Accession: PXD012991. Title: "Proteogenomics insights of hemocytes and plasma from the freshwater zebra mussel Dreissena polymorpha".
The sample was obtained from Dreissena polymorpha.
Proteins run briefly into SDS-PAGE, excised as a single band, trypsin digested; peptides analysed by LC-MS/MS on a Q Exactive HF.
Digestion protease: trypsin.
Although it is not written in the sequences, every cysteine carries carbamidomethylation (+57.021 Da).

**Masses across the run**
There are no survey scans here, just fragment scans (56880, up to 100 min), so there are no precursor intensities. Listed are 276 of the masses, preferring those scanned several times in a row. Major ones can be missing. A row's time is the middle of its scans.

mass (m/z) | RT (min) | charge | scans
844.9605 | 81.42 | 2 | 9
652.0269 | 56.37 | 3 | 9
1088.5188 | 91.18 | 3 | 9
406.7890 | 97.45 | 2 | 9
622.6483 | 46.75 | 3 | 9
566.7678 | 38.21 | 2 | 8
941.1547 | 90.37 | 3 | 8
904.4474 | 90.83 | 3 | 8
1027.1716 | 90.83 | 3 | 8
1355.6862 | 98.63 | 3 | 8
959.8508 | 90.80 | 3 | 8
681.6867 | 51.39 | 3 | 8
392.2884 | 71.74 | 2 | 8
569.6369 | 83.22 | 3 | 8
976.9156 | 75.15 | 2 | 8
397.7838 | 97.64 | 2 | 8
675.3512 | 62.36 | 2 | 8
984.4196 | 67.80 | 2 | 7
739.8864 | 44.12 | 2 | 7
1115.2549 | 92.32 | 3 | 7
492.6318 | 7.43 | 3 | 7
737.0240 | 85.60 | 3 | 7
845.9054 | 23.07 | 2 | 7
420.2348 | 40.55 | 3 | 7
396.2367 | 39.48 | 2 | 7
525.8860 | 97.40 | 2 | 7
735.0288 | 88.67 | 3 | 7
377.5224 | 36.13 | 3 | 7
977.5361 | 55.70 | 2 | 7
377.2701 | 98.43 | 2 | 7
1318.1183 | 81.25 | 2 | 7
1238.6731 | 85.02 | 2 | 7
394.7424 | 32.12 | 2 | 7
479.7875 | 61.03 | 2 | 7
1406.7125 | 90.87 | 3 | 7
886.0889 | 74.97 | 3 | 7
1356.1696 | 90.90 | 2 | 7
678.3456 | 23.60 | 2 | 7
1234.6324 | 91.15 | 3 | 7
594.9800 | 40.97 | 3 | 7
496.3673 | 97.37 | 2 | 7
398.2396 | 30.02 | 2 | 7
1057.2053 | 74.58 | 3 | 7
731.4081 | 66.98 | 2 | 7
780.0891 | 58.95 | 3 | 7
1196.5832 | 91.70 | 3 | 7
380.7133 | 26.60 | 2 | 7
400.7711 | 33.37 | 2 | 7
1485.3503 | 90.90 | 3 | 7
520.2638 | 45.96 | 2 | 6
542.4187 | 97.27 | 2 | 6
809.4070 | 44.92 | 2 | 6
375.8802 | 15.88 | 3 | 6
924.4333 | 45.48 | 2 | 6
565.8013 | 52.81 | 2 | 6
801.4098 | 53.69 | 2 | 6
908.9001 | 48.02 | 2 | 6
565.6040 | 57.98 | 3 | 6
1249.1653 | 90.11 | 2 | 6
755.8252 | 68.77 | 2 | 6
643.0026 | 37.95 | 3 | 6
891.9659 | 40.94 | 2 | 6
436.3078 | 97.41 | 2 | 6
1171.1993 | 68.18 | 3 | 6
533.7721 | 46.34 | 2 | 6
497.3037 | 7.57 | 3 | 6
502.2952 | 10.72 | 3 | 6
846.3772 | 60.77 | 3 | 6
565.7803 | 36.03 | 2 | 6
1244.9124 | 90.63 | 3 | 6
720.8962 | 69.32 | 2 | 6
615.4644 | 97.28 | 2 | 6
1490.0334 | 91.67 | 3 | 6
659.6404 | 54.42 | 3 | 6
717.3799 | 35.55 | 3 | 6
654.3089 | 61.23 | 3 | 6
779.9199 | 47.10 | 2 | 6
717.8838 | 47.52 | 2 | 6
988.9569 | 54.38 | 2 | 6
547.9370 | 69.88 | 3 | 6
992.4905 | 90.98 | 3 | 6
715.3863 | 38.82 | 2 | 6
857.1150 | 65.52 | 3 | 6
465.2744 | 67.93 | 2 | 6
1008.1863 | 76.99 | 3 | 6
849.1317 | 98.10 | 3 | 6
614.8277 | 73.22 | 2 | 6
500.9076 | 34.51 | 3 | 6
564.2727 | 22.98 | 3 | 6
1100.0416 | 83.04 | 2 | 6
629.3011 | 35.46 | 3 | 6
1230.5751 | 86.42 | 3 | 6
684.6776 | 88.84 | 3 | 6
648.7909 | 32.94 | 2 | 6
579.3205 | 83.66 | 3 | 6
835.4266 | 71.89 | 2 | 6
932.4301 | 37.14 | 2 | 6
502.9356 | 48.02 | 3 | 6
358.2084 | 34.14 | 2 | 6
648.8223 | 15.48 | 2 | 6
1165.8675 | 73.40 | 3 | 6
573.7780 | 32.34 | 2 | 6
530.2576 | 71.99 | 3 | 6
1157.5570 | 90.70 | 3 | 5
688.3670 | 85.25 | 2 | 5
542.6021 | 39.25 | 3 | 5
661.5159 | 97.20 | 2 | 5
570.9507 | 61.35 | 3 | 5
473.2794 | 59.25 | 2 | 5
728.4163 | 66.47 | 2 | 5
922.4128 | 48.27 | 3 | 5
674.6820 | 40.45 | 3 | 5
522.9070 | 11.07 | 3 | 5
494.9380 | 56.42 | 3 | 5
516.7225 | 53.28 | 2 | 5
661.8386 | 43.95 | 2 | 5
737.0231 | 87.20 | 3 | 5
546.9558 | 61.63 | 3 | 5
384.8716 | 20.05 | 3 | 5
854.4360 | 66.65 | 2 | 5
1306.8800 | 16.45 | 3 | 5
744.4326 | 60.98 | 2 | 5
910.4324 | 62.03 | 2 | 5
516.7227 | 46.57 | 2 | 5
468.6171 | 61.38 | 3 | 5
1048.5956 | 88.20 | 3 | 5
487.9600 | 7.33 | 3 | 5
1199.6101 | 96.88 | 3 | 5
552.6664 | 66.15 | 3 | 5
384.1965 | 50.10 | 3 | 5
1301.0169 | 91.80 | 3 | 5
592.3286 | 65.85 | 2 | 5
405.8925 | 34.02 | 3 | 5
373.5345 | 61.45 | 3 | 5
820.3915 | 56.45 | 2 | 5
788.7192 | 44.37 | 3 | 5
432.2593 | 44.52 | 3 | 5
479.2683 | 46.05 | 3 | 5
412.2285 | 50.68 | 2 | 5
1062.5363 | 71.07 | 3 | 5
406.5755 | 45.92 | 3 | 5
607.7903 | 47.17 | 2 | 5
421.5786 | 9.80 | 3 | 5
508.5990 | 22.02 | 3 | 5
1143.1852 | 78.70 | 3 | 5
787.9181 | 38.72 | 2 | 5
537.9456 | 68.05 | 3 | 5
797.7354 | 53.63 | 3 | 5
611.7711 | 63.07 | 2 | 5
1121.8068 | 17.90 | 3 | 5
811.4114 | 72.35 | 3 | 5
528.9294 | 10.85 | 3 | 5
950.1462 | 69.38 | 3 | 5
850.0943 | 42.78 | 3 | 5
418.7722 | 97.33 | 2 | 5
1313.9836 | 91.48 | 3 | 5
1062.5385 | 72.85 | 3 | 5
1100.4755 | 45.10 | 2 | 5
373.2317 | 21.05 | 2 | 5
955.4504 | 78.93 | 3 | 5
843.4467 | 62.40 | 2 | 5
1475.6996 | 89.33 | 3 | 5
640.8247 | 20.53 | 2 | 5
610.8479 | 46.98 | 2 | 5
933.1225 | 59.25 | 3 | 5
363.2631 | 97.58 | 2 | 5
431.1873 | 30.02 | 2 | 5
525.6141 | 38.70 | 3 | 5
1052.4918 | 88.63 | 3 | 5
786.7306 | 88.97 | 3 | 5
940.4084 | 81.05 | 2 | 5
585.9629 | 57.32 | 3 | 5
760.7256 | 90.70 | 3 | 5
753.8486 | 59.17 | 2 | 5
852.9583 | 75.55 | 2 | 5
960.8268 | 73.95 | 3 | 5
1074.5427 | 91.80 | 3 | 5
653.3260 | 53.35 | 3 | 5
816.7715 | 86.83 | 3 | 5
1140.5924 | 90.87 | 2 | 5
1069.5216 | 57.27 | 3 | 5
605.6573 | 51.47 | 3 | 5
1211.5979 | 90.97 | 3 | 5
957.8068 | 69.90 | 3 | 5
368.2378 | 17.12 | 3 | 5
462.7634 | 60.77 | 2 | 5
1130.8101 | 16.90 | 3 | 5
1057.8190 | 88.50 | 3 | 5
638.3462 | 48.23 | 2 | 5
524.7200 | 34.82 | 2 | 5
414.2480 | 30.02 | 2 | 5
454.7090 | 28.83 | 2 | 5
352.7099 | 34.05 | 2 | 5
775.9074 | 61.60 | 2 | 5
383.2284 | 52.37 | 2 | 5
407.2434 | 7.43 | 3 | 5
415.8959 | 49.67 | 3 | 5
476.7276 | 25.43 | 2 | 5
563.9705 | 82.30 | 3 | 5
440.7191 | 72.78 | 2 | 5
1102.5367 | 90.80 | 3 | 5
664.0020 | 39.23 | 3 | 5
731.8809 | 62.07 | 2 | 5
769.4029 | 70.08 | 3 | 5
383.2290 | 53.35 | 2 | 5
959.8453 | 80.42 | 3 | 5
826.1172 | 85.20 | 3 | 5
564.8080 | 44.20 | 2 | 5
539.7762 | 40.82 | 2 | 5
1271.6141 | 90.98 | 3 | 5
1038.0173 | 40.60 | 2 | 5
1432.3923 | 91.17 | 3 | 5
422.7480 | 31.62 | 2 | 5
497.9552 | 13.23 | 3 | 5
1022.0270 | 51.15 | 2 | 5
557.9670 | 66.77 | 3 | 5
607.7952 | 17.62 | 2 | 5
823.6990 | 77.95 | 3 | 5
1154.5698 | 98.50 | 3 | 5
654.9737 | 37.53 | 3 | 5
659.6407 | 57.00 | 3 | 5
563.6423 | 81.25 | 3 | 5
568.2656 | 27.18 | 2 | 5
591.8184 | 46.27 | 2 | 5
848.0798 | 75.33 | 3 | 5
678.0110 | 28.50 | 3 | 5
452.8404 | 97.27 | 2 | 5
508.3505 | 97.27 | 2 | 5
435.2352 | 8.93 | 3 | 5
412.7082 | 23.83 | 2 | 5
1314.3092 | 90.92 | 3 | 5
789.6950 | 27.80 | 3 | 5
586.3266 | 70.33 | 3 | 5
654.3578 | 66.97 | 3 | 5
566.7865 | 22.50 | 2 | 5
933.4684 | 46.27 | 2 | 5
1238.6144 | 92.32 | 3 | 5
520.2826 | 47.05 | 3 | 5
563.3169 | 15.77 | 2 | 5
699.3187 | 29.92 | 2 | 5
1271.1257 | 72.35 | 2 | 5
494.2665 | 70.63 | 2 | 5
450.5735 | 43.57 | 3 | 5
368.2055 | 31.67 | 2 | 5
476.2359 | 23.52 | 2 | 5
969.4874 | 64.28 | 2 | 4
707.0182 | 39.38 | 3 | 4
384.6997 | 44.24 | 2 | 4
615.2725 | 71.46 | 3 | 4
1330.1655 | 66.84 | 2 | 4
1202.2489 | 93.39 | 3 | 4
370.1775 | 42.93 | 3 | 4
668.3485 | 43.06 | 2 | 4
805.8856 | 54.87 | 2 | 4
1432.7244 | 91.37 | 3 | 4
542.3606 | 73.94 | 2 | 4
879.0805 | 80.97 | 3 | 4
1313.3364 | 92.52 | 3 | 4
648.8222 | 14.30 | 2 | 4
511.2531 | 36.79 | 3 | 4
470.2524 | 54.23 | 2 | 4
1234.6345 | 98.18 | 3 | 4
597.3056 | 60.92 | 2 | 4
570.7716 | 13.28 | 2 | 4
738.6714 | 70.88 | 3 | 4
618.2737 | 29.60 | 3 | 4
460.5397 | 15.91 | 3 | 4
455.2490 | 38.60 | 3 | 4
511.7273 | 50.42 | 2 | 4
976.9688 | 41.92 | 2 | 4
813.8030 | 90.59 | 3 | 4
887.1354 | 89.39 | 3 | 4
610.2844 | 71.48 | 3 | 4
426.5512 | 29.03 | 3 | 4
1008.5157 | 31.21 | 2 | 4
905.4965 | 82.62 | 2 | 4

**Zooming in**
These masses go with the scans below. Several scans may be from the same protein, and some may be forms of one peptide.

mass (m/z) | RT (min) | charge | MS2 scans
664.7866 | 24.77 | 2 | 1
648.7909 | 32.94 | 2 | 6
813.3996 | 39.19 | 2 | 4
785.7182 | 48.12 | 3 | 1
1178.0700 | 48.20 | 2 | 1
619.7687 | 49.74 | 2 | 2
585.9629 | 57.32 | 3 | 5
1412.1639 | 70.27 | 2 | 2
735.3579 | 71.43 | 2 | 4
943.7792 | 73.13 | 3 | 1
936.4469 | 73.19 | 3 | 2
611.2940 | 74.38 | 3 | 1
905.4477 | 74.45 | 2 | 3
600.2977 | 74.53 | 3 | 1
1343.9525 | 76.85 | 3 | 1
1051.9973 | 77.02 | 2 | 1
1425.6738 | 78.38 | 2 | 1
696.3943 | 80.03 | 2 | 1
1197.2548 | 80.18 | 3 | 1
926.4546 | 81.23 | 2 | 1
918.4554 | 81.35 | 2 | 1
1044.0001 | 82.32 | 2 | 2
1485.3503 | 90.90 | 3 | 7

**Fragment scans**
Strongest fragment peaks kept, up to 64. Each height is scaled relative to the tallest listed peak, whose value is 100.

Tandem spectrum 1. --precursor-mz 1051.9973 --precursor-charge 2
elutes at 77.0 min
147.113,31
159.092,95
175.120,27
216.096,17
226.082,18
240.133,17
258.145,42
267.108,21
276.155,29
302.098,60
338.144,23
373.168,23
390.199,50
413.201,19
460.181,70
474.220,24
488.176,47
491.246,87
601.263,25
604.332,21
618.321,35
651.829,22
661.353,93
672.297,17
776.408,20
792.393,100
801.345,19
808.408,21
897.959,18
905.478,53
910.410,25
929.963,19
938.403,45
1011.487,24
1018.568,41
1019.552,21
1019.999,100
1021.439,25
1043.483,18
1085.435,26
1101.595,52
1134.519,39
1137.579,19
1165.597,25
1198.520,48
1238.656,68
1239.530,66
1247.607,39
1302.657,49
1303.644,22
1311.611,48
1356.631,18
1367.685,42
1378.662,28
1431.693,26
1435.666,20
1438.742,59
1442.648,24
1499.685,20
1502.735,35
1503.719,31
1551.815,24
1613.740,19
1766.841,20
Assignment: DEGWLAEHM(ox)LIMGLTNEK
Confidence: very high
Other candidates: none close
From: phosphoenolpyruvate carboxykinase (GTP) (DPMN_174514, A0A9D4E6I1)
Labelled peaks: 147.113 y1; 276.155 y2; 390.199 y3; 491.246 y4; 604.332 y5; 661.353 y6; 792.393 y7; 905.478 y8; 1018.568 y9; 1165.597 y10; 1302.657 y11; 651.829 y11^2; 1431.693 y12; 1502.735 y13; 808.408 y14^2; 929.963 y16^2; 302.098 b3; 488.176 b4; 601.263 b5; 672.297 b6; 801.345 b7; 938.403 b8; 1085.435 b9; 1198.520 b10; 1311.611 b11; 1442.648 b12; 258.145 y2-H2O; 373.168 y3-NH3; 474.220 y4-NH3; 1101.595 y10-CH4SO; 1238.656 y11-CH4SO; 1438.742 y13-CH4SO; 1551.815 y14-CH4SO; 897.959 y16-CH4SO^2; 1021.439 b9-CH4SO; 1134.519 b10-CH4SO; 1247.607 b11-CH4SO; 1435.666 b13-CH4SO; 460.181 a4; 910.410 a8; 1019.999 precursor-CH4SO^2; 1043.483 precursor-NH3^2; 216.096 int TN; 267.108 int EH; 338.144 int AEH; 159.092 immonium W

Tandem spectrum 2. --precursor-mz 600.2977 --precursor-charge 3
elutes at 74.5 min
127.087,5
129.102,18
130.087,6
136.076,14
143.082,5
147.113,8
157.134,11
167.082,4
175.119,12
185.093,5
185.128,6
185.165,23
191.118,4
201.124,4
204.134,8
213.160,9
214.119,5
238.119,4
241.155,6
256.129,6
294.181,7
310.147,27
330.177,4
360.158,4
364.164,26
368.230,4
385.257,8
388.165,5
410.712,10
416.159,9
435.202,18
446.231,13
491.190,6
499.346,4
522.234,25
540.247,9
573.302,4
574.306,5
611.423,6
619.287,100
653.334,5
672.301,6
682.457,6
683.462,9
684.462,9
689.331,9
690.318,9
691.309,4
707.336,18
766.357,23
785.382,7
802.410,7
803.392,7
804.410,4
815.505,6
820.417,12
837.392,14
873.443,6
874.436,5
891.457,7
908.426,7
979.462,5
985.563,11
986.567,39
Assignment: TGK(carb)ETFLAAAFPSACGK
Confidence: moderate
Other candidates: (carb)-TGKETFLAAAFPSACGK (very low)
The fragments leave the site open.
From: phosphoenolpyruvate carboxykinase (GTP) (DPMN_174514, A0A9D4E6I1)
Labelled peaks (top candidate): 147.113 y1; 204.134 y2; 364.164 y3; 435.202 y4; 522.234 y5; 619.287 y6; 310.147 y6^2; 766.357 y7; 837.392 y8; 908.426 y9; 979.462 y10; 330.177 b3; 707.336 b6; 820.417 b7; 410.712 b7^2; 891.457 b8; 446.231 b8^2; 129.102 y1-H2O; 130.087 y1-NH3; 689.331 b6-H2O; 802.410 b7-H2O; 803.392 b7-NH3; 873.443 b8-H2O; 874.436 b8-NH3; 143.082 int AA; 157.134 int LA-CO; 167.082 int PS-H2O; 185.093 int PS; 185.128 int LA; 214.119 int AAA; 238.119 int PSA-H2O; 256.129 int PSA; 416.159 int PSAC

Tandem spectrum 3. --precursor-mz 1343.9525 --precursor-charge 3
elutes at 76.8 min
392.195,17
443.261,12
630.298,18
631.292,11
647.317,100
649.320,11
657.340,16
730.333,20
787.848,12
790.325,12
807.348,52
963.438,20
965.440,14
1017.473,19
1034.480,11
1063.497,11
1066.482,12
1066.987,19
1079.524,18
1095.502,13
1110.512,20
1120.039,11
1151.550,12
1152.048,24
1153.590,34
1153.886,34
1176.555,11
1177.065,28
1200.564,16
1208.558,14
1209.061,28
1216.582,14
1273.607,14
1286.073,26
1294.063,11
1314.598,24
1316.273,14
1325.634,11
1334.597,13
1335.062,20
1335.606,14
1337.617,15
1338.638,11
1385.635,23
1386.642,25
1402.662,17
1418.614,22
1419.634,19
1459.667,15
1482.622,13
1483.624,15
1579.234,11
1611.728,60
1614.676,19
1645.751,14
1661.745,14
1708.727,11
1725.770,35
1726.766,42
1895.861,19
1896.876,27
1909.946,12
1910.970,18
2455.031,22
Assignment: CVGDDIAWM(ox)RFDKDGVLHGIN(deam)PEAGFFGVCPGTNMK as its M+2 isotope
Confidence: high
Other candidates: none close
From: phosphoenolpyruvate carboxykinase (GTP) (DPMN_174514, A0A9D4E6I1)
Labelled peaks: 392.195 y3; 647.317 y6; 807.348 y7; 963.438 y9; 1110.512 y10; 1314.598 y12; 1385.635 y13; 1611.728 y15; 1726.766 y16; 1896.876 y18; 1017.473 y19^2; 1152.048 y22^2; 1273.607 y24^2; 1482.622 b12; 1725.770 b14; 1066.482 b18^2; 1151.550 b20^2; 1209.061 b21^2; 1459.667 b26^2; 630.298 y6-NH3; 790.325 y7-NH3; 1418.614 b12-CH4SO; 1661.745 b14-CH4SO; 1708.727 b14-NH3; 1200.564 b21-NH3^2; 1337.617 precursor-NH3^3; 1066.987 b18^2 13C; 1386.642 y13 13C; 1483.624 b12 13C

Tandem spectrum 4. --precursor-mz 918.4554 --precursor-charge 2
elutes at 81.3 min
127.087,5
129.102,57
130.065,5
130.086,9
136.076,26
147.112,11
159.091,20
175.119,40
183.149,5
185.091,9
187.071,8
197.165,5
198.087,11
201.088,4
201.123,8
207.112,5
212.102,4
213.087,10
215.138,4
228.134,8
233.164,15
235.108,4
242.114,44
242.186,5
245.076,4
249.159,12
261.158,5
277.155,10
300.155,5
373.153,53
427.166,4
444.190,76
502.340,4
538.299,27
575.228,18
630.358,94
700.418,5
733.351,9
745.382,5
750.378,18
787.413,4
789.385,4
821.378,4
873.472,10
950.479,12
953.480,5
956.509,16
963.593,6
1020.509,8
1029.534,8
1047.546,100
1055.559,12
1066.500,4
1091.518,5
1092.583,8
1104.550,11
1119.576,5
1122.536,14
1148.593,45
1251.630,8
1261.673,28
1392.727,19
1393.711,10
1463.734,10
Assignment: (+26)-TNMAMLTPSIPDYTVR
Confidence: high
Other candidates: none close
From: phosphoenolpyruvate carboxykinase (GTP) (DPMN_174514, A0A9D4E6I1)
Labelled peaks: 175.119 y1; 538.299 y4; 750.378 y6; 1047.546 y9; 1148.593 y10; 1261.673 y11; 1392.727 y12; 242.114 b2; 373.153 b3; 444.190 b4; 575.228 b5; 733.351 y6-NH3; 1029.534 y9-H2O; 789.385 y14-NH3^2; 427.166 b4-NH3; 185.091 int PS; 201.123 int SI; 213.087 int PD; 215.138 int LT; 136.076 immonium Y

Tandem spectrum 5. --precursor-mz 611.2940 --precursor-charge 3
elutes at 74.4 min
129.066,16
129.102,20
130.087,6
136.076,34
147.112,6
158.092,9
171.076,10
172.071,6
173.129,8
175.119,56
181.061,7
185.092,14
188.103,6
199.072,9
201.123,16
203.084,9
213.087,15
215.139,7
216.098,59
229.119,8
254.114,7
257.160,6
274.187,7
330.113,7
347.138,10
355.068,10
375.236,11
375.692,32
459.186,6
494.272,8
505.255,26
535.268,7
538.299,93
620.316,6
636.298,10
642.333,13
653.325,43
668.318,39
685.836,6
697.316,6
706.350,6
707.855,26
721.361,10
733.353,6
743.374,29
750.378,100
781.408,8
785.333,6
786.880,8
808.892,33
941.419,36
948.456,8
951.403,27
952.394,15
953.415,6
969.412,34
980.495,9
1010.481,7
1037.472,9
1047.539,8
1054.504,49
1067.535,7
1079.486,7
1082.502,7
Assignment: no confident match

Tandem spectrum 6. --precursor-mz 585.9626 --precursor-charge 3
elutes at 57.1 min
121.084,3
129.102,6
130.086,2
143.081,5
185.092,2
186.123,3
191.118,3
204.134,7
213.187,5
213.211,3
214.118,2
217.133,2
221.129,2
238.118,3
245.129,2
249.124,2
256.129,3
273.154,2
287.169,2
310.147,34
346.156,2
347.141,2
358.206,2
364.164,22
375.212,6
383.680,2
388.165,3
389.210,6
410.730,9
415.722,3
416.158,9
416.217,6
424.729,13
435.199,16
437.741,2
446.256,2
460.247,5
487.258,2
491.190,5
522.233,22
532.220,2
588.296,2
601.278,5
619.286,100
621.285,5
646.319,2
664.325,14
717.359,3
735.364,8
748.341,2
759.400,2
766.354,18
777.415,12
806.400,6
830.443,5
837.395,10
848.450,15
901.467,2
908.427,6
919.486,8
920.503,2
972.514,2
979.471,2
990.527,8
Assignment: TGKETFLAAAFPSACGK
Confidence: very high
Other candidates: none close
From: phosphoenolpyruvate carboxykinase (GTP) (DPMN_174514, A0A9D4E6I1)
Labelled peaks: 204.134 y2; 364.164 y3; 435.199 y4; 522.233 y5; 619.286 y6; 310.147 y6^2; 766.354 y7; 383.680 y7^2; 837.395 y8; 908.427 y9; 979.471 y10; 735.364 y14^2; 287.169 b3; 416.217 b4; 664.325 b6; 777.415 b7; 389.210 b7^2; 848.450 b8; 424.729 b8^2; 919.486 b9; 460.247 b9^2; 990.527 b10; 129.102 y1-H2O; 130.086 y1-NH3; 186.123 y2-H2O; 346.156 y3-H2O; 347.141 y3-NH3; 601.278 y6-H2O; 748.341 y7-H2O; 646.319 b6-H2O; 759.400 b7-H2O; 830.443 b8-H2O; 415.722 b8-H2O^2; 901.467 b9-H2O; 972.514 b10-H2O; 487.258 b10-NH3^2; 143.081 int AA; 185.092 int PS; 214.118 int AAA; 217.133 int FP-CO; 221.129 int TF-CO; 238.118 int PSA-H2O; 245.129 int FP; 249.124 int TF; 256.129 int PSA; 416.158 int PSAC

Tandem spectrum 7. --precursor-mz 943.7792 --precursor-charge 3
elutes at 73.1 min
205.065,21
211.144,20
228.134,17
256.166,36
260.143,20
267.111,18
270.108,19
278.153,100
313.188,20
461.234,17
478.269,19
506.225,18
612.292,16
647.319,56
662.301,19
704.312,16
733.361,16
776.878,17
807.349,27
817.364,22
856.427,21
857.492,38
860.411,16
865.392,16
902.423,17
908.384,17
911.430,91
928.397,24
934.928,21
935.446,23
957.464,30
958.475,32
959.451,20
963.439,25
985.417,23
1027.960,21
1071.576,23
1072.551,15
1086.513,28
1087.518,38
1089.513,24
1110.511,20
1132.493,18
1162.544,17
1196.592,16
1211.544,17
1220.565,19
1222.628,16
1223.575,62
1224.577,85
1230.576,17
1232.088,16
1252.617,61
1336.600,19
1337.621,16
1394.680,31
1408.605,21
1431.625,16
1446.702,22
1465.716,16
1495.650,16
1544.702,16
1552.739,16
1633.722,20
Assignment: unidentified

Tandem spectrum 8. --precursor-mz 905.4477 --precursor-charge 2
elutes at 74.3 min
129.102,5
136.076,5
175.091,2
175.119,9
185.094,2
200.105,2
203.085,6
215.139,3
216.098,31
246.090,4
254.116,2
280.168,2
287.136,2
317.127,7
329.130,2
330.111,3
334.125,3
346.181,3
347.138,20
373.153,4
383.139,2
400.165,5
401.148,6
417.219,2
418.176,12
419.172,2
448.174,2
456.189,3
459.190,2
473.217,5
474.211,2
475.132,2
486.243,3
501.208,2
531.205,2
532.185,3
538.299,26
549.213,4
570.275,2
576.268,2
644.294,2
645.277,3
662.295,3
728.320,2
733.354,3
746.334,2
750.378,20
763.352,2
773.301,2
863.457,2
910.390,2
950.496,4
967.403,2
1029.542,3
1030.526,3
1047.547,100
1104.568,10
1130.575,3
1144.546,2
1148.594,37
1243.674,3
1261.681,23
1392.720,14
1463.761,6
Compared with scan 4, this peptide measures about 26.02 Da lighter. The peaks in common include that scan's y1, y4, y6, y9, y10, y11 and y12. Moved by the same mass: scan 4's b2 to 216.098, b3 to 347.138, b4 to 418.176, b5 to 549.213.
Assignment: TNMAMLTPSIPDYTVR
Confidence: very high
Other candidates: none close
From: phosphoenolpyruvate carboxykinase (GTP) (DPMN_174514, A0A9D4E6I1)
Labelled peaks: 175.119 y1; 538.299 y4; 750.378 y6; 863.457 y7; 950.496 y8; 1047.547 y9; 1148.594 y10; 1261.681 y11; 1392.720 y12; 1463.761 y13; 216.098 b2; 347.138 b3; 418.176 b4; 549.213 b5; 662.295 b6; 763.352 b7; 733.354 y6-NH3; 1029.542 y9-H2O; 1030.526 y9-NH3; 1130.575 y10-H2O; 1243.674 y11-H2O; 329.130 b3-H2O; 330.111 b3-NH3; 400.165 b4-H2O; 401.148 b4-NH3; 531.205 b5-H2O; 532.185 b5-NH3; 644.294 b6-H2O; 645.277 b6-NH3; 175.091 int MA-CO; 185.094 int PS; 203.085 int MA; 215.139 int LT; 246.090 int NM; 317.127 int NMA; 334.125 int MAM; 346.181 int MLT; 417.219 int AMLT; 576.268 int PDYTV; 136.076 immonium Y

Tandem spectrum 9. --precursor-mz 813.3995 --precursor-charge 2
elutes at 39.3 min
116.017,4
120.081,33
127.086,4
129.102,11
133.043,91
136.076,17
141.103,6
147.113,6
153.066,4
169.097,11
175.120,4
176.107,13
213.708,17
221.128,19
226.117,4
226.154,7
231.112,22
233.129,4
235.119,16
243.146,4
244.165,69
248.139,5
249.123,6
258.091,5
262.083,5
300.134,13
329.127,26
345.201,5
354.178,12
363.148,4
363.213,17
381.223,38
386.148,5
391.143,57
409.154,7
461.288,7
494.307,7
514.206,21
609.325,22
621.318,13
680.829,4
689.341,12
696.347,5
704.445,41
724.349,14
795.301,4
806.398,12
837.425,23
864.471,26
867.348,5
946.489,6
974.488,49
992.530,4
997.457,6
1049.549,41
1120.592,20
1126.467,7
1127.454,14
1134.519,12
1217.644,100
Assignment: FTCPAGQCPIIHPK
Confidence: very high
Other candidates: none close
From: phosphoenolpyruvate carboxykinase (GTP) (DPMN_174514, A0A9D4E6I1)
Labelled peaks: 147.113 y1; 244.165 y2; 381.223 y3; 494.307 y4; 704.445 y6; 864.471 y7; 992.530 y8; 1049.549 y9; 1120.592 y10; 1217.644 y11; 609.325 y11^2; 689.341 y12^2; 249.123 b2; 409.154 b3; 129.102 y1-H2O; 226.154 y2-H2O; 363.213 y3-H2O; 680.829 y12-NH3^2; 231.112 b2-H2O; 391.143 b3-H2O; 221.128 a2; 141.103 int PA-CO; 169.097 int PA; 226.117 int PAG; 235.119 int HP; 258.091 int CP; 262.083 int TC; 329.127 int CPA; 354.178 int PAGQ; 386.148 int QCP; 461.288 int PIIH; 514.206 int PAGQC; 120.081 immonium F; 133.043 immonium C(cam)

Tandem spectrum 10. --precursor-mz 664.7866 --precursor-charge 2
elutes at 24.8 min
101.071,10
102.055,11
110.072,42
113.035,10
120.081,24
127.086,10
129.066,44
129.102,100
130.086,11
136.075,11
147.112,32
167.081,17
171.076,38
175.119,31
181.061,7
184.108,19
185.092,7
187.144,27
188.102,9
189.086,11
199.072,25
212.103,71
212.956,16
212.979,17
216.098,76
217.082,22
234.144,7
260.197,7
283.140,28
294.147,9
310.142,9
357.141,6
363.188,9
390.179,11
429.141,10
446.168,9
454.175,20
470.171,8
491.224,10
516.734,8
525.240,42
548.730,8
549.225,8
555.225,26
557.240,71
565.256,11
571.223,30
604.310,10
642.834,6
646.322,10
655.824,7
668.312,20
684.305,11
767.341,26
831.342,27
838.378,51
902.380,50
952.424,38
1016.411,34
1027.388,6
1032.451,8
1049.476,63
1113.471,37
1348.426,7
Assignment: TNPNAM(diox)LTCM(ox)K
Confidence: high
Other candidates: none close
From: phosphoenolpyruvate carboxykinase (GTP) (DPMN_174514, A0A9D4E6I1)
Labelled peaks: 147.112 y1; 294.147 y2; 454.175 y3; 555.225 y4; 668.312 y5; 831.342 y6; 902.380 y7; 1016.411 y8; 1113.471 y9; 557.240 y9^2; 216.098 b2; 129.102 y1-H2O; 130.086 y1-NH3; 390.179 y3-CH4SO; 491.224 y4-CH4SO; 604.310 y5-CH4SO; 767.341 y6-CH4SO; 838.378 y7-CH4SO; 952.424 y8-CH4SO; 1049.476 y9-CH4SO; 525.240 y9-CH4SO^2; 548.730 y9-NH3^2; 199.072 b2-NH3; 188.102 a2; 283.140 int PNA; 446.168 int PNAM(diox)

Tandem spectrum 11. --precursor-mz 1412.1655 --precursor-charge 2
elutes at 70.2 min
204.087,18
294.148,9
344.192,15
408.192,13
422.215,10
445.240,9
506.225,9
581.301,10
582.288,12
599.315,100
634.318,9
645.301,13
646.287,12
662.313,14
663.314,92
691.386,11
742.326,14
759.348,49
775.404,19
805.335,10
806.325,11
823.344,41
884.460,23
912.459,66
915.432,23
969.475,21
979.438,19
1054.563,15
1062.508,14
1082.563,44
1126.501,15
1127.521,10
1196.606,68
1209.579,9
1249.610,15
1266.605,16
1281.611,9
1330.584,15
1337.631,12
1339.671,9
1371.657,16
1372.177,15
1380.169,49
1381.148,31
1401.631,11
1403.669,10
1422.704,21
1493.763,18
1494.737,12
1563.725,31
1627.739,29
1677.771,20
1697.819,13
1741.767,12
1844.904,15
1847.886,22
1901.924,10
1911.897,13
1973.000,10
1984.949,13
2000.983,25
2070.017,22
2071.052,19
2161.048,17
Assignment: FDKDGVLHGINPEAGFFGVCPGTNM(ox)K
Confidence: very high
Other candidates: none close
From: phosphoenolpyruvate carboxykinase (GTP) (DPMN_174514, A0A9D4E6I1)
Labelled peaks: 294.148 y2; 408.192 y3; 663.314 y6; 823.344 y7; 979.438 y9; 1126.501 y10; 1330.584 y12; 1401.631 y13; 1627.739 y15; 1741.767 y16; 1911.897 y18; 506.225 b4; 662.313 b6; 775.404 b7; 912.459 b8; 969.475 b9; 1082.563 b10; 1196.606 b11; 1422.704 b13; 1493.763 b14; 1697.819 b16; 1844.904 b17; 1901.924 b18; 2000.983 b19; 2161.048 b20; 344.192 y3-CH4SO; 445.240 y4-CH4SO; 599.315 y6-CH4SO; 645.301 y6-H2O; 646.287 y6-NH3; 759.348 y7-CH4SO; 805.335 y7-H2O; 806.325 y7-NH3; 915.432 y9-CH4SO; 1062.508 y10-CH4SO; 1209.579 y11-CH4SO; 1337.631 y13-CH4SO; 1563.725 y15-CH4SO; 1677.771 y16-CH4SO; 1847.886 y18-CH4SO; 634.318 a6; 884.460 a8; 1054.563 a10; 1973.000 a19; 1380.169 precursor-CH4SO^2; 1403.669 precursor-NH3^2; 422.215 int HGIN

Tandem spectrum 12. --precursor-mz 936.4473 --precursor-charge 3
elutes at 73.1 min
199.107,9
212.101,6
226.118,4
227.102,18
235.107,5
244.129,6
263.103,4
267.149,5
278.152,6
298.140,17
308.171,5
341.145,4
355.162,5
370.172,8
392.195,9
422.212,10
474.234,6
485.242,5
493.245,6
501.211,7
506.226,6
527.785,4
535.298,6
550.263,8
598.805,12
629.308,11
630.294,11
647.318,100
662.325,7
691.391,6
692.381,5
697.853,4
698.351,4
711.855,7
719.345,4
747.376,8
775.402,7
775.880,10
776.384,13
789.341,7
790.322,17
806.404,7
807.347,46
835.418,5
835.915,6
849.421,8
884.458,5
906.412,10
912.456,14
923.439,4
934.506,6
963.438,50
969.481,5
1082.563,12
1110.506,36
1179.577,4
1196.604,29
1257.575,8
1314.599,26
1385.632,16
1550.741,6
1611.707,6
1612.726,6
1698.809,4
Relative to scan 11, the neutral mass is about 16.00 Da lighter. Recurring here: that scan's b4, b7, b8, b9, b10 and b11. Shifted by that mass: that scan's y2 to 278.152, y3 to 392.195, y6 to 647.318, y7 to 807.347, y9 to 963.438.
Assignment: FDKDGVLHGINPEAGFFGVCPGTNMK
Confidence: very high
Other candidates: none close
From: phosphoenolpyruvate carboxykinase (GTP) (DPMN_174514, A0A9D4E6I1)
Labelled peaks: 278.152 y2; 392.195 y3; 493.245 y4; 550.263 y5; 647.318 y6; 807.347 y7; 906.412 y8; 963.438 y9; 1110.506 y10; 1257.575 y11; 1314.599 y12; 1385.632 y13; 263.103 b2; 506.226 b4; 775.402 b7; 912.456 b8; 969.481 b9; 485.242 b9^2; 1082.563 b10; 1196.604 b11; 598.805 b11^2; 711.855 b13^2; 747.376 b14^2; 1550.741 b15; 775.880 b15^2; 849.421 b16^2; 629.308 y6-H2O; 630.294 y6-NH3; 789.341 y7-H2O; 790.322 y7-NH3; 1179.577 b11-NH3; 235.107 a2; 884.458 a8; 199.107 int PE-CO; 212.101 int NP; 227.102 int PE; 244.129 int DK; 298.140 int PEA; 308.171 int LHG; 341.145 int NPE; 355.162 int PEAG; 370.172 int PGTN; 422.212 int HGIN; 501.211 int PGTNM; 776.384 b15^2 13C

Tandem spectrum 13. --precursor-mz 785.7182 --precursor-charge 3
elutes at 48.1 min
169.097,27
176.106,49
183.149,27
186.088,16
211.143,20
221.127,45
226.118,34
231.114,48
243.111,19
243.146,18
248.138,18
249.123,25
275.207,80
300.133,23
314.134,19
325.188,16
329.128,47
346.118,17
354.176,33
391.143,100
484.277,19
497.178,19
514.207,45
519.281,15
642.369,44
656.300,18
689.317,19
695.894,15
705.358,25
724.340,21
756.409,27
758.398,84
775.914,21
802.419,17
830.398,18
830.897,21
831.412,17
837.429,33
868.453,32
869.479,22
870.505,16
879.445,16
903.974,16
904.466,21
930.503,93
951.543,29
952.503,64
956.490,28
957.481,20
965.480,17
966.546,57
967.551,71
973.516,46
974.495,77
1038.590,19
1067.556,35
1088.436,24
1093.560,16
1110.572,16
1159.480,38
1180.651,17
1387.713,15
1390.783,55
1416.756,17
Assignment: unassigned

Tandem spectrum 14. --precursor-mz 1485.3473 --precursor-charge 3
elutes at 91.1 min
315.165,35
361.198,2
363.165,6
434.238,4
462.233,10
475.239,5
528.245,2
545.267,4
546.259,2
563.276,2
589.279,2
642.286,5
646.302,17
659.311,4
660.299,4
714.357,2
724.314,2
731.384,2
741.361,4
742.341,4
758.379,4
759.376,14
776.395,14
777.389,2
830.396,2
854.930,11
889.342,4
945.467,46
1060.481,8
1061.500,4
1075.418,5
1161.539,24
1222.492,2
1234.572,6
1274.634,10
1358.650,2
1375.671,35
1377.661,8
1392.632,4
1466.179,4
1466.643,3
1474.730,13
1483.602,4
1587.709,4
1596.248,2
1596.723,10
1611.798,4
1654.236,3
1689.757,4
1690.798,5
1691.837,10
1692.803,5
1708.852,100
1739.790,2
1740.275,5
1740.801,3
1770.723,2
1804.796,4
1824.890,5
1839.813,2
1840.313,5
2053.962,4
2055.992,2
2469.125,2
Assignment: NSIFTNVAETADGGFFWEGLEDETDPHVTITDWLGNNWR
Confidence: very high
Other candidates: none close
From: phosphoenolpyruvate carboxykinase (GTP) (DPMN_174514, A0A9D4E6I1)
Labelled peaks: 361.198 y2; 475.239 y3; 589.279 y4; 646.302 y5; 759.376 y6; 945.467 y7; 1060.481 y8; 1161.539 y9; 1274.634 y10; 1375.671 y11; 1474.730 y12; 1611.798 y13; 1708.852 y14; 854.930 y14^2; 2053.962 y17; 1234.572 y21^2; 1596.248 y27^2; 1739.790 y30^2; 1839.813 y32^2; 315.165 b3; 462.233 b4; 563.276 b5; 776.395 b7; 1358.650 y11-NH3; 1691.837 y14-NH3; 1587.709 y27-NH3^2; 545.267 b5-H2O; 546.259 b5-NH3; 659.311 b6-H2O; 660.299 b6-NH3; 758.379 b7-H2O; 830.396 b8-NH3; 434.238 a4; 363.165 int FTN; 1840.313 y32^2 13C

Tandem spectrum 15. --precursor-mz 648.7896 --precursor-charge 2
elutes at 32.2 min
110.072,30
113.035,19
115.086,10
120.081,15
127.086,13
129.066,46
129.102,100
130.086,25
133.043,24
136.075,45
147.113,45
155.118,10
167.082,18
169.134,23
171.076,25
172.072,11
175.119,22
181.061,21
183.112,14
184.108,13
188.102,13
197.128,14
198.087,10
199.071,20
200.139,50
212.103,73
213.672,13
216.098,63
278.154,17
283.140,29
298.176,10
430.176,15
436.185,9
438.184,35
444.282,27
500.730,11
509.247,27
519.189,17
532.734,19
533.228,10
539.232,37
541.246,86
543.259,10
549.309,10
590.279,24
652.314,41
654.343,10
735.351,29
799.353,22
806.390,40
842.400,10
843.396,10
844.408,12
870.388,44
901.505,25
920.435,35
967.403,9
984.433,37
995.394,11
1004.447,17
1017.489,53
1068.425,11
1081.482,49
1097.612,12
Relative to scan 10, the neutral mass is about 31.99 Da lighter. Recurring here: scan 10's b2 and y1. Moved by the same mass, divided by the ion's charge: scan 10's y6 to 799.353, y7 to 870.388, y8 to 984.433, y9 to 1081.482, y9^2 to 541.246.
Assignment: TNPNAM(ox)LTCMK
Confidence: very high
Other candidates: none close
From: phosphoenolpyruvate carboxykinase (GTP) (DPMN_174514, A0A9D4E6I1)
Labelled peaks: 147.113 y1; 278.154 y2; 438.184 y3; 539.232 y4; 652.314 y5; 799.353 y6; 870.388 y7; 984.433 y8; 1081.482 y9; 541.246 y9^2; 216.098 b2; 129.102 y1-H2O; 130.086 y1-NH3; 735.351 y6-CH4SO; 806.390 y7-CH4SO; 920.435 y8-CH4SO; 967.403 y8-NH3; 1017.489 y9-CH4SO; 509.247 y9-CH4SO^2; 532.734 y9-NH3^2; 198.087 b2-H2O; 199.071 b2-NH3; 188.102 a2; 283.140 int PNA; 430.176 int PNAM(ox); 543.259 int PNAM(ox)L; 133.043 immonium C(cam)

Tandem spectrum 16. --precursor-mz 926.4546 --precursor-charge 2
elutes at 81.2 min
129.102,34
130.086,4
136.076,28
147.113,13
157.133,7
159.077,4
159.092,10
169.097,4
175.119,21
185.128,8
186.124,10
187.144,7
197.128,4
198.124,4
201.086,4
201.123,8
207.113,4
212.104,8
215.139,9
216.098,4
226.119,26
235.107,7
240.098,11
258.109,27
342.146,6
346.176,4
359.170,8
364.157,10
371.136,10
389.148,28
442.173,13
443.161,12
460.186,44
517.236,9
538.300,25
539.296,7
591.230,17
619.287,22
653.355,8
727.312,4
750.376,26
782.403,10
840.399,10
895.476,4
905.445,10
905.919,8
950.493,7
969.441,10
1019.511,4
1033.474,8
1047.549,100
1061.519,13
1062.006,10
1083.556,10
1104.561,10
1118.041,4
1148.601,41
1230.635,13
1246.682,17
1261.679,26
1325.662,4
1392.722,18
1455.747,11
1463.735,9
Compared with scan 8, the neutral mass is about 42.01 Da heavier. Recurring here: that scan's y1, y4, y6, y8, y9, y10, y11 and y12. Moved by the same mass: that scan's b2 to 258.109, b3 to 389.148, b4 to 460.186, b5 to 591.230.
Assignment: (ac)-TNMAMLTPSIPDYTVR
Confidence: high
Other candidates: none close
From: phosphoenolpyruvate carboxykinase (GTP) (DPMN_174514, A0A9D4E6I1)
Labelled peaks: 175.119 y1; 538.300 y4; 750.376 y6; 950.493 y8; 1047.549 y9; 1148.601 y10; 1261.679 y11; 1392.722 y12; 258.109 b2; 389.148 b3; 460.186 b4; 591.230 b5; 240.098 b2-H2O; 371.136 b3-H2O; 442.173 b4-H2O; 443.161 b4-NH3; 187.144 int LT-CO; 197.128 int LT-H2O; 201.123 int SI; 215.139 int LT; 136.076 immonium Y

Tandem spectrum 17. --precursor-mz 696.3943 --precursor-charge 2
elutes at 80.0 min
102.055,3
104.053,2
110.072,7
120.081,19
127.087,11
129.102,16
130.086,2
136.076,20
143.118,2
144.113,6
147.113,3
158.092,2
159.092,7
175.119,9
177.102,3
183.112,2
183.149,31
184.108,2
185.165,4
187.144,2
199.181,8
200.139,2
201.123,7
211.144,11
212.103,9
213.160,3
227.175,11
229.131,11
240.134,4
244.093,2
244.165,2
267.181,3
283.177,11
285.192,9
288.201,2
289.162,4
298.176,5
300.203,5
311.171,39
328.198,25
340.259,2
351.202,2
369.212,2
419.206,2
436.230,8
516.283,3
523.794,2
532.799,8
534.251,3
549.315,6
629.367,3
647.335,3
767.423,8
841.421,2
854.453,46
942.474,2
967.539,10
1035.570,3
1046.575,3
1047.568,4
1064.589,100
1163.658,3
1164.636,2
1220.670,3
Assignment: K(carb)GVPISAFIFGGR
Confidence: moderate
Other candidates: (carb)-KGVPISAFIFGGR (very low)
The fragments leave the site open.
From: phosphoenolpyruvate carboxykinase (GTP) (DPMN_174514, A0A9D4E6I1)
Labelled peaks (top candidate): 175.119 y1; 289.162 y3; 436.230 y4; 549.315 y5; 767.423 y7; 854.453 y8; 967.539 y9; 1064.589 y10; 532.799 y10^2; 1163.658 y11; 1220.670 y12; 229.131 b2; 328.198 b3; 158.092 y1-NH3; 419.206 y4-NH3; 1046.575 y10-H2O; 1047.568 y10-NH3; 523.794 y10-H2O^2; 212.103 b2-NH3; 311.171 b3-NH3; 144.113 a1; 300.203 a3; 183.112 int IS-H2O; 183.149 int PI-CO; 201.123 int IS; 211.144 int PI; 298.176 int PIS; 369.212 int PISA; 516.283 int PISAF; 629.367 int PISAFI; 120.081 immonium F

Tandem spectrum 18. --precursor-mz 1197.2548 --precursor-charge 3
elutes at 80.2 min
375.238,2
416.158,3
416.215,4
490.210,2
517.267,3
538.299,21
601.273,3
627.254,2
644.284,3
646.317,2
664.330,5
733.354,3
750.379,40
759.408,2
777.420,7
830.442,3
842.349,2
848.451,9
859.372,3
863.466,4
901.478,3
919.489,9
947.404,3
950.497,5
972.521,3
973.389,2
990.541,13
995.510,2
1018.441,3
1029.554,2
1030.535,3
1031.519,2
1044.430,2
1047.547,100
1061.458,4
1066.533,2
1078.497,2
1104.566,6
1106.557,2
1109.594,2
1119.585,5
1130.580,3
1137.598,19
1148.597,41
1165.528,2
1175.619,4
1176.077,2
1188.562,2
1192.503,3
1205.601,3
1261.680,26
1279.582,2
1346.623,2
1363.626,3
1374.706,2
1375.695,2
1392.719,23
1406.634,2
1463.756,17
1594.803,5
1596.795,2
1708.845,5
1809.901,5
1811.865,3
Assignment: unidentified

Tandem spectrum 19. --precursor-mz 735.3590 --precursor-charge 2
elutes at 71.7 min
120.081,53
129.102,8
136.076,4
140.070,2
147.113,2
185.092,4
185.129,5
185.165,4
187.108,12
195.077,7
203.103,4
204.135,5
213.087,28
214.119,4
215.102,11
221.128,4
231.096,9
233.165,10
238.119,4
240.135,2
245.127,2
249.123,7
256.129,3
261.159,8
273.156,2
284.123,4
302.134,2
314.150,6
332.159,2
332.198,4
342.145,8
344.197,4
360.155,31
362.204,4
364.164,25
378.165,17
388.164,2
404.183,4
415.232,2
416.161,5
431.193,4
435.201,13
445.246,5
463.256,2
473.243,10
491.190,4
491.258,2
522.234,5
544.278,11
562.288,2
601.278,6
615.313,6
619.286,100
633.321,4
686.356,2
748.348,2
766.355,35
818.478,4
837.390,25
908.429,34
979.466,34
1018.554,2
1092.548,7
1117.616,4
Compared with scan 6, this peptide measures about 286.16 Da lighter. Recurring here: that scan's y3, y4, y5, y6, y7, y8, y9 and y10. Shifted by that mass: that scan's b6 to 378.165 (b3 here), b8 to 562.288 (b5 here), b9 to 633.321 (b6 here).
Assignment: ETFLAAAFPSACGK
Confidence: very high
Other candidates: none close
From: phosphoenolpyruvate carboxykinase (GTP) (DPMN_174514, A0A9D4E6I1)
Labelled peaks: 147.113 y1; 204.135 y2; 364.164 y3; 435.201 y4; 522.234 y5; 619.286 y6; 766.355 y7; 837.390 y8; 908.429 y9; 979.466 y10; 1092.548 y11; 231.096 b2; 378.165 b3; 562.288 b5; 633.321 b6; 129.102 y1-H2O; 187.108 y2-NH3; 601.278 y6-H2O; 748.348 y7-H2O; 213.087 b2-H2O; 360.155 b3-H2O; 473.243 b4-H2O; 544.278 b5-H2O; 615.313 b6-H2O; 686.356 b7-H2O; 203.103 a2; 185.092 int PS; 185.129 int LA; 214.119 int AAA; 221.128 int TF-CO; 233.165 int FL-CO; 238.119 int PSA-H2O; 245.127 int FP; 249.123 int TF; 256.129 int PSA; 261.159 int FL; 314.150 int FPS-H2O; 332.159 int FPS; 332.198 int FLA; 344.197 int TFL-H2O; 362.204 int TFL; 416.161 int PSAC; 120.081 immonium F

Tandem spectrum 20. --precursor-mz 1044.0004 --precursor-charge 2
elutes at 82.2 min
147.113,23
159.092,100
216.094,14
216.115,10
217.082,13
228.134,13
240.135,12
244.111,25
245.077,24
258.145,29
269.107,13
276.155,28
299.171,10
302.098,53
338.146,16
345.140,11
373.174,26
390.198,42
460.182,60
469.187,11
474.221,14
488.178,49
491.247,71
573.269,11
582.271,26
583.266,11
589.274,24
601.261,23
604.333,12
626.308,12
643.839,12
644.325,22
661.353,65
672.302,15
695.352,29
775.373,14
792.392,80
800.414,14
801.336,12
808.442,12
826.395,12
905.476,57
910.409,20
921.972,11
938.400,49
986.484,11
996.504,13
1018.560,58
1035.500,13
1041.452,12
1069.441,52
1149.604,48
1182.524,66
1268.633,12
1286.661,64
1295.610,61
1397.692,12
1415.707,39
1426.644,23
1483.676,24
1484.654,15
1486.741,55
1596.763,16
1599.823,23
Relative to scan 1, this peptide measures about 15.99 Da lighter. Shared peaks include that scan's y2, y3, y4, y5, y6, y7, y8 and y9. Shifted by that mass: that scan's b9 to 1069.441, b10 to 1182.524, b11 to 1295.610, b12 to 1426.644, y10 to 1149.604.
Assignment: DEGWLAEHMLIMGLTNEK
Confidence: very high
Other candidates: none close
From: phosphoenolpyruvate carboxykinase (GTP) (DPMN_174514, A0A9D4E6I1)
Labelled peaks: 147.113 y1; 276.155 y2; 390.198 y3; 491.247 y4; 604.333 y5; 661.353 y6; 792.392 y7; 905.476 y8; 1018.560 y9; 1149.604 y10; 1286.661 y11; 643.839 y11^2; 1415.707 y12; 1486.741 y13; 1599.823 y14; 800.414 y14^2; 921.972 y16^2; 986.484 y17^2; 245.077 b2; 302.098 b3; 488.178 b4; 601.261 b5; 672.302 b6; 801.336 b7; 938.400 b8; 1069.441 b9; 1182.524 b10; 1295.610 b11; 1426.644 b12; 1483.676 b13; 1596.763 b14; 258.145 y2-H2O; 373.174 y3-NH3; 474.221 y4-NH3; 644.325 y6-NH3; 775.373 y7-NH3; 1397.692 y12-H2O; 217.082 a2; 460.182 a4; 573.269 a5; 910.409 a8; 1041.452 a9; 269.107 int HM; 338.146 int AEH; 345.140 int TNE; 469.187 int AEHM; 159.092 immonium W

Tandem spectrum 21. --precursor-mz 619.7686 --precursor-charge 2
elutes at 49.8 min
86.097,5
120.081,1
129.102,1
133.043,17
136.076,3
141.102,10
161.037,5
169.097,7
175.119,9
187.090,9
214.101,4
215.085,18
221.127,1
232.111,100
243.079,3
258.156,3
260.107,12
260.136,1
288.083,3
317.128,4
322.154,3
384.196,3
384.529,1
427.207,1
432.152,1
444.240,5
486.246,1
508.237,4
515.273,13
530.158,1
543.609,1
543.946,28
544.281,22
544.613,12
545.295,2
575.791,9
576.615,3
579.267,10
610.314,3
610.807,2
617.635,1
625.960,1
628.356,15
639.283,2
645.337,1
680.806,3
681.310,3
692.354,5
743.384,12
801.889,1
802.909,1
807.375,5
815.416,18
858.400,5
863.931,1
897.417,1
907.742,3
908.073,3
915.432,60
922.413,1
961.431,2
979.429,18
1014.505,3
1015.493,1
Assignment: CVGDDIAWM(ox)R
Confidence: very high
Other candidates: none close
From: phosphoenolpyruvate carboxykinase (GTP) (DPMN_174514, A0A9D4E6I1)
Labelled peaks: 175.119 y1; 322.154 y2; 508.237 y3; 579.267 y4; 692.354 y5; 807.375 y6; 922.413 y7; 979.429 y8; 260.107 b2; 317.128 b3; 432.152 b4; 258.156 y2-CH4SO; 515.273 y4-CH4SO; 628.356 y5-CH4SO; 743.384 y6-CH4SO; 915.432 y8-CH4SO; 1014.505 y9-CH4SO; 133.043 a1; 232.111 a2; 288.083 int GDD; 86.097 immonium L/I

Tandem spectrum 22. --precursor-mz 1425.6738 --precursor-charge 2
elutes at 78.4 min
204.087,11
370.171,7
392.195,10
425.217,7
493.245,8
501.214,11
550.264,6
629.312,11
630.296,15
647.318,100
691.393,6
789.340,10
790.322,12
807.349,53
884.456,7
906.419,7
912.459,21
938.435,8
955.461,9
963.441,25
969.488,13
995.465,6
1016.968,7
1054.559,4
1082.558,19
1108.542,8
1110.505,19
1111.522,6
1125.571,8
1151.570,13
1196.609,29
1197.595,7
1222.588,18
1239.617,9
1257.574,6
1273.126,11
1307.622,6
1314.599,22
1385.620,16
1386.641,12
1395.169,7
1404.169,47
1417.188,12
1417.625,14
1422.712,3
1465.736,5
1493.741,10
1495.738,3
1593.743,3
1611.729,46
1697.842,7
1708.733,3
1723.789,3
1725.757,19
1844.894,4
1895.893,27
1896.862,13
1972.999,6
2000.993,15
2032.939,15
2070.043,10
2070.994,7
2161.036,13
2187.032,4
Against scan 12, this peptide measures about 43.01 Da heavier. The peaks in common include scan 12's y6, y7, y8, y9, y10, y11, y12 and y13. Shifted by that mass: that scan's b8 to 955.461, b10 to 1125.571, b11 to 1239.617, b15 to 1593.743.
Assignment: FDK(carb)DGVLHGINPEAGFFGVCPGTNMK
Confidence: high
Other candidates: none close
From: phosphoenolpyruvate carboxykinase (GTP) (DPMN_174514, A0A9D4E6I1)
Labelled peaks: 392.195 y3; 493.245 y4; 550.264 y5; 647.318 y6; 807.349 y7; 906.419 y8; 963.441 y9; 1110.505 y10; 1257.574 y11; 1314.599 y12; 1385.620 y13; 1611.729 y15; 1725.757 y16; 1895.893 y18; 2032.939 y19; 1016.968 y19^2; 1151.570 y22^2; 955.461 b8; 1125.571 b10; 1239.617 b11; 1593.743 b15; 629.312 y6-H2O; 630.296 y6-NH3; 789.340 y7-H2O; 790.322 y7-NH3; 1708.733 y16-NH3; 938.435 b8-NH3; 995.465 b9-NH3; 1108.542 b10-NH3; 1222.588 b11-NH3; 1723.789 b16-NH3; 370.171 int PGTN; 501.214 int PGTNM

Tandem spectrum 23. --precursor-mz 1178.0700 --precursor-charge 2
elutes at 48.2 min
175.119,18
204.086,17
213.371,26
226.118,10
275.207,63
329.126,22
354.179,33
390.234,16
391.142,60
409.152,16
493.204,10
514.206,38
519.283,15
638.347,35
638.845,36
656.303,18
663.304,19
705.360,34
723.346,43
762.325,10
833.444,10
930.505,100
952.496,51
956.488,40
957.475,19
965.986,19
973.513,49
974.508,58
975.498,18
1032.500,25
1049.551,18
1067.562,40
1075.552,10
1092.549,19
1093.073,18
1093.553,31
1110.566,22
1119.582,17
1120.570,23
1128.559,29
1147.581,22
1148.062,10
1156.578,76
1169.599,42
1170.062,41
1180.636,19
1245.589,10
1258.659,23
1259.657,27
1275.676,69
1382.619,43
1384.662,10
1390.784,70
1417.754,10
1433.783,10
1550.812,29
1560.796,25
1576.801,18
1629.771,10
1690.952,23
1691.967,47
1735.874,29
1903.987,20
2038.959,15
Assignment: no reliable match

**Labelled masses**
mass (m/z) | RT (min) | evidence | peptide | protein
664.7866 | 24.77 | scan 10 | TNPNAM(diox)LTCM(ox)K | phosphoenolpyruvate carboxykinase (GTP) (A0A9D4E6I1)
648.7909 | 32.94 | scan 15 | TNPNAM(ox)LTCMK | phosphoenolpyruvate carboxykinase (GTP) (A0A9D4E6I1)
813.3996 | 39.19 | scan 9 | FTCPAGQCPIIHPK | phosphoenolpyruvate carboxykinase (GTP) (A0A9D4E6I1)
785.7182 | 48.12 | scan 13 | unassigned | -
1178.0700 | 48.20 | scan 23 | unassigned | -
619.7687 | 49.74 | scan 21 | CVGDDIAWM(ox)R | phosphoenolpyruvate carboxykinase (GTP) (A0A9D4E6I1)
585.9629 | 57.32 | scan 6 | TGKETFLAAAFPSACGK | phosphoenolpyruvate carboxykinase (GTP) (A0A9D4E6I1)
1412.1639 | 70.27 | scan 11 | FDKDGVLHGINPEAGFFGVCPGTNM(ox)K | phosphoenolpyruvate carboxykinase (GTP) (A0A9D4E6I1)
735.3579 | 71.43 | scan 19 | ETFLAAAFPSACGK | phosphoenolpyruvate carboxykinase (GTP) (A0A9D4E6I1)
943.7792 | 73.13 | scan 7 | unassigned | -
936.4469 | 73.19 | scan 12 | FDKDGVLHGINPEAGFFGVCPGTNMK | phosphoenolpyruvate carboxykinase (GTP) (A0A9D4E6I1)
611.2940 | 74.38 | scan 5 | unassigned | -
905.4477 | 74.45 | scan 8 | TNMAMLTPSIPDYTVR | phosphoenolpyruvate carboxykinase (GTP) (A0A9D4E6I1)
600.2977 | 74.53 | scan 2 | TGK(carb)ETFLAAAFPSACGK (site uncertain) | phosphoenolpyruvate carboxykinase (GTP) (A0A9D4E6I1)
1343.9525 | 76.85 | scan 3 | CVGDDIAWM(ox)RFDKDGVLHGIN(deam)PEAGFFGVCPGTNMK as its M+2 isotope | phosphoenolpyruvate carboxykinase (GTP) (A0A9D4E6I1)
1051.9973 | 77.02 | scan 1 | DEGWLAEHM(ox)LIMGLTNEK | phosphoenolpyruvate carboxykinase (GTP) (A0A9D4E6I1)
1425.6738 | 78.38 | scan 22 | FDK(carb)DGVLHGINPEAGFFGVCPGTNMK | phosphoenolpyruvate carboxykinase (GTP) (A0A9D4E6I1)
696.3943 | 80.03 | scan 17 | K(carb)GVPISAFIFGGR (site uncertain) | phosphoenolpyruvate carboxykinase (GTP) (A0A9D4E6I1)
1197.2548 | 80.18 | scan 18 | unassigned | -
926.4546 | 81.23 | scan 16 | (ac)-TNMAMLTPSIPDYTVR | phosphoenolpyruvate carboxykinase (GTP) (A0A9D4E6I1)
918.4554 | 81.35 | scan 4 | (+26)-TNMAMLTPSIPDYTVR | phosphoenolpyruvate carboxykinase (GTP) (A0A9D4E6I1)
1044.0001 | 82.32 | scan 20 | DEGWLAEHMLIMGLTNEK | phosphoenolpyruvate carboxykinase (GTP) (A0A9D4E6I1)
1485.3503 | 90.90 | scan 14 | NSIFTNVAETADGGFFWEGLEDETDPHVTITDWLGNNWR | phosphoenolpyruvate carboxykinase (GTP) (A0A9D4E6I1)

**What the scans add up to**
- Scans 1, 2, 3, 4, 6, 8, 9, 10, 11, 12, 14, 15, 16, 17, 19, 20, 21 and 22: 11 peptides of phosphoenolpyruvate carboxykinase (GTP) (DPMN_174514, A0A9D4E6I1). These scans cover residues 277-413, 427-440 and 445-457 of its 650 residues.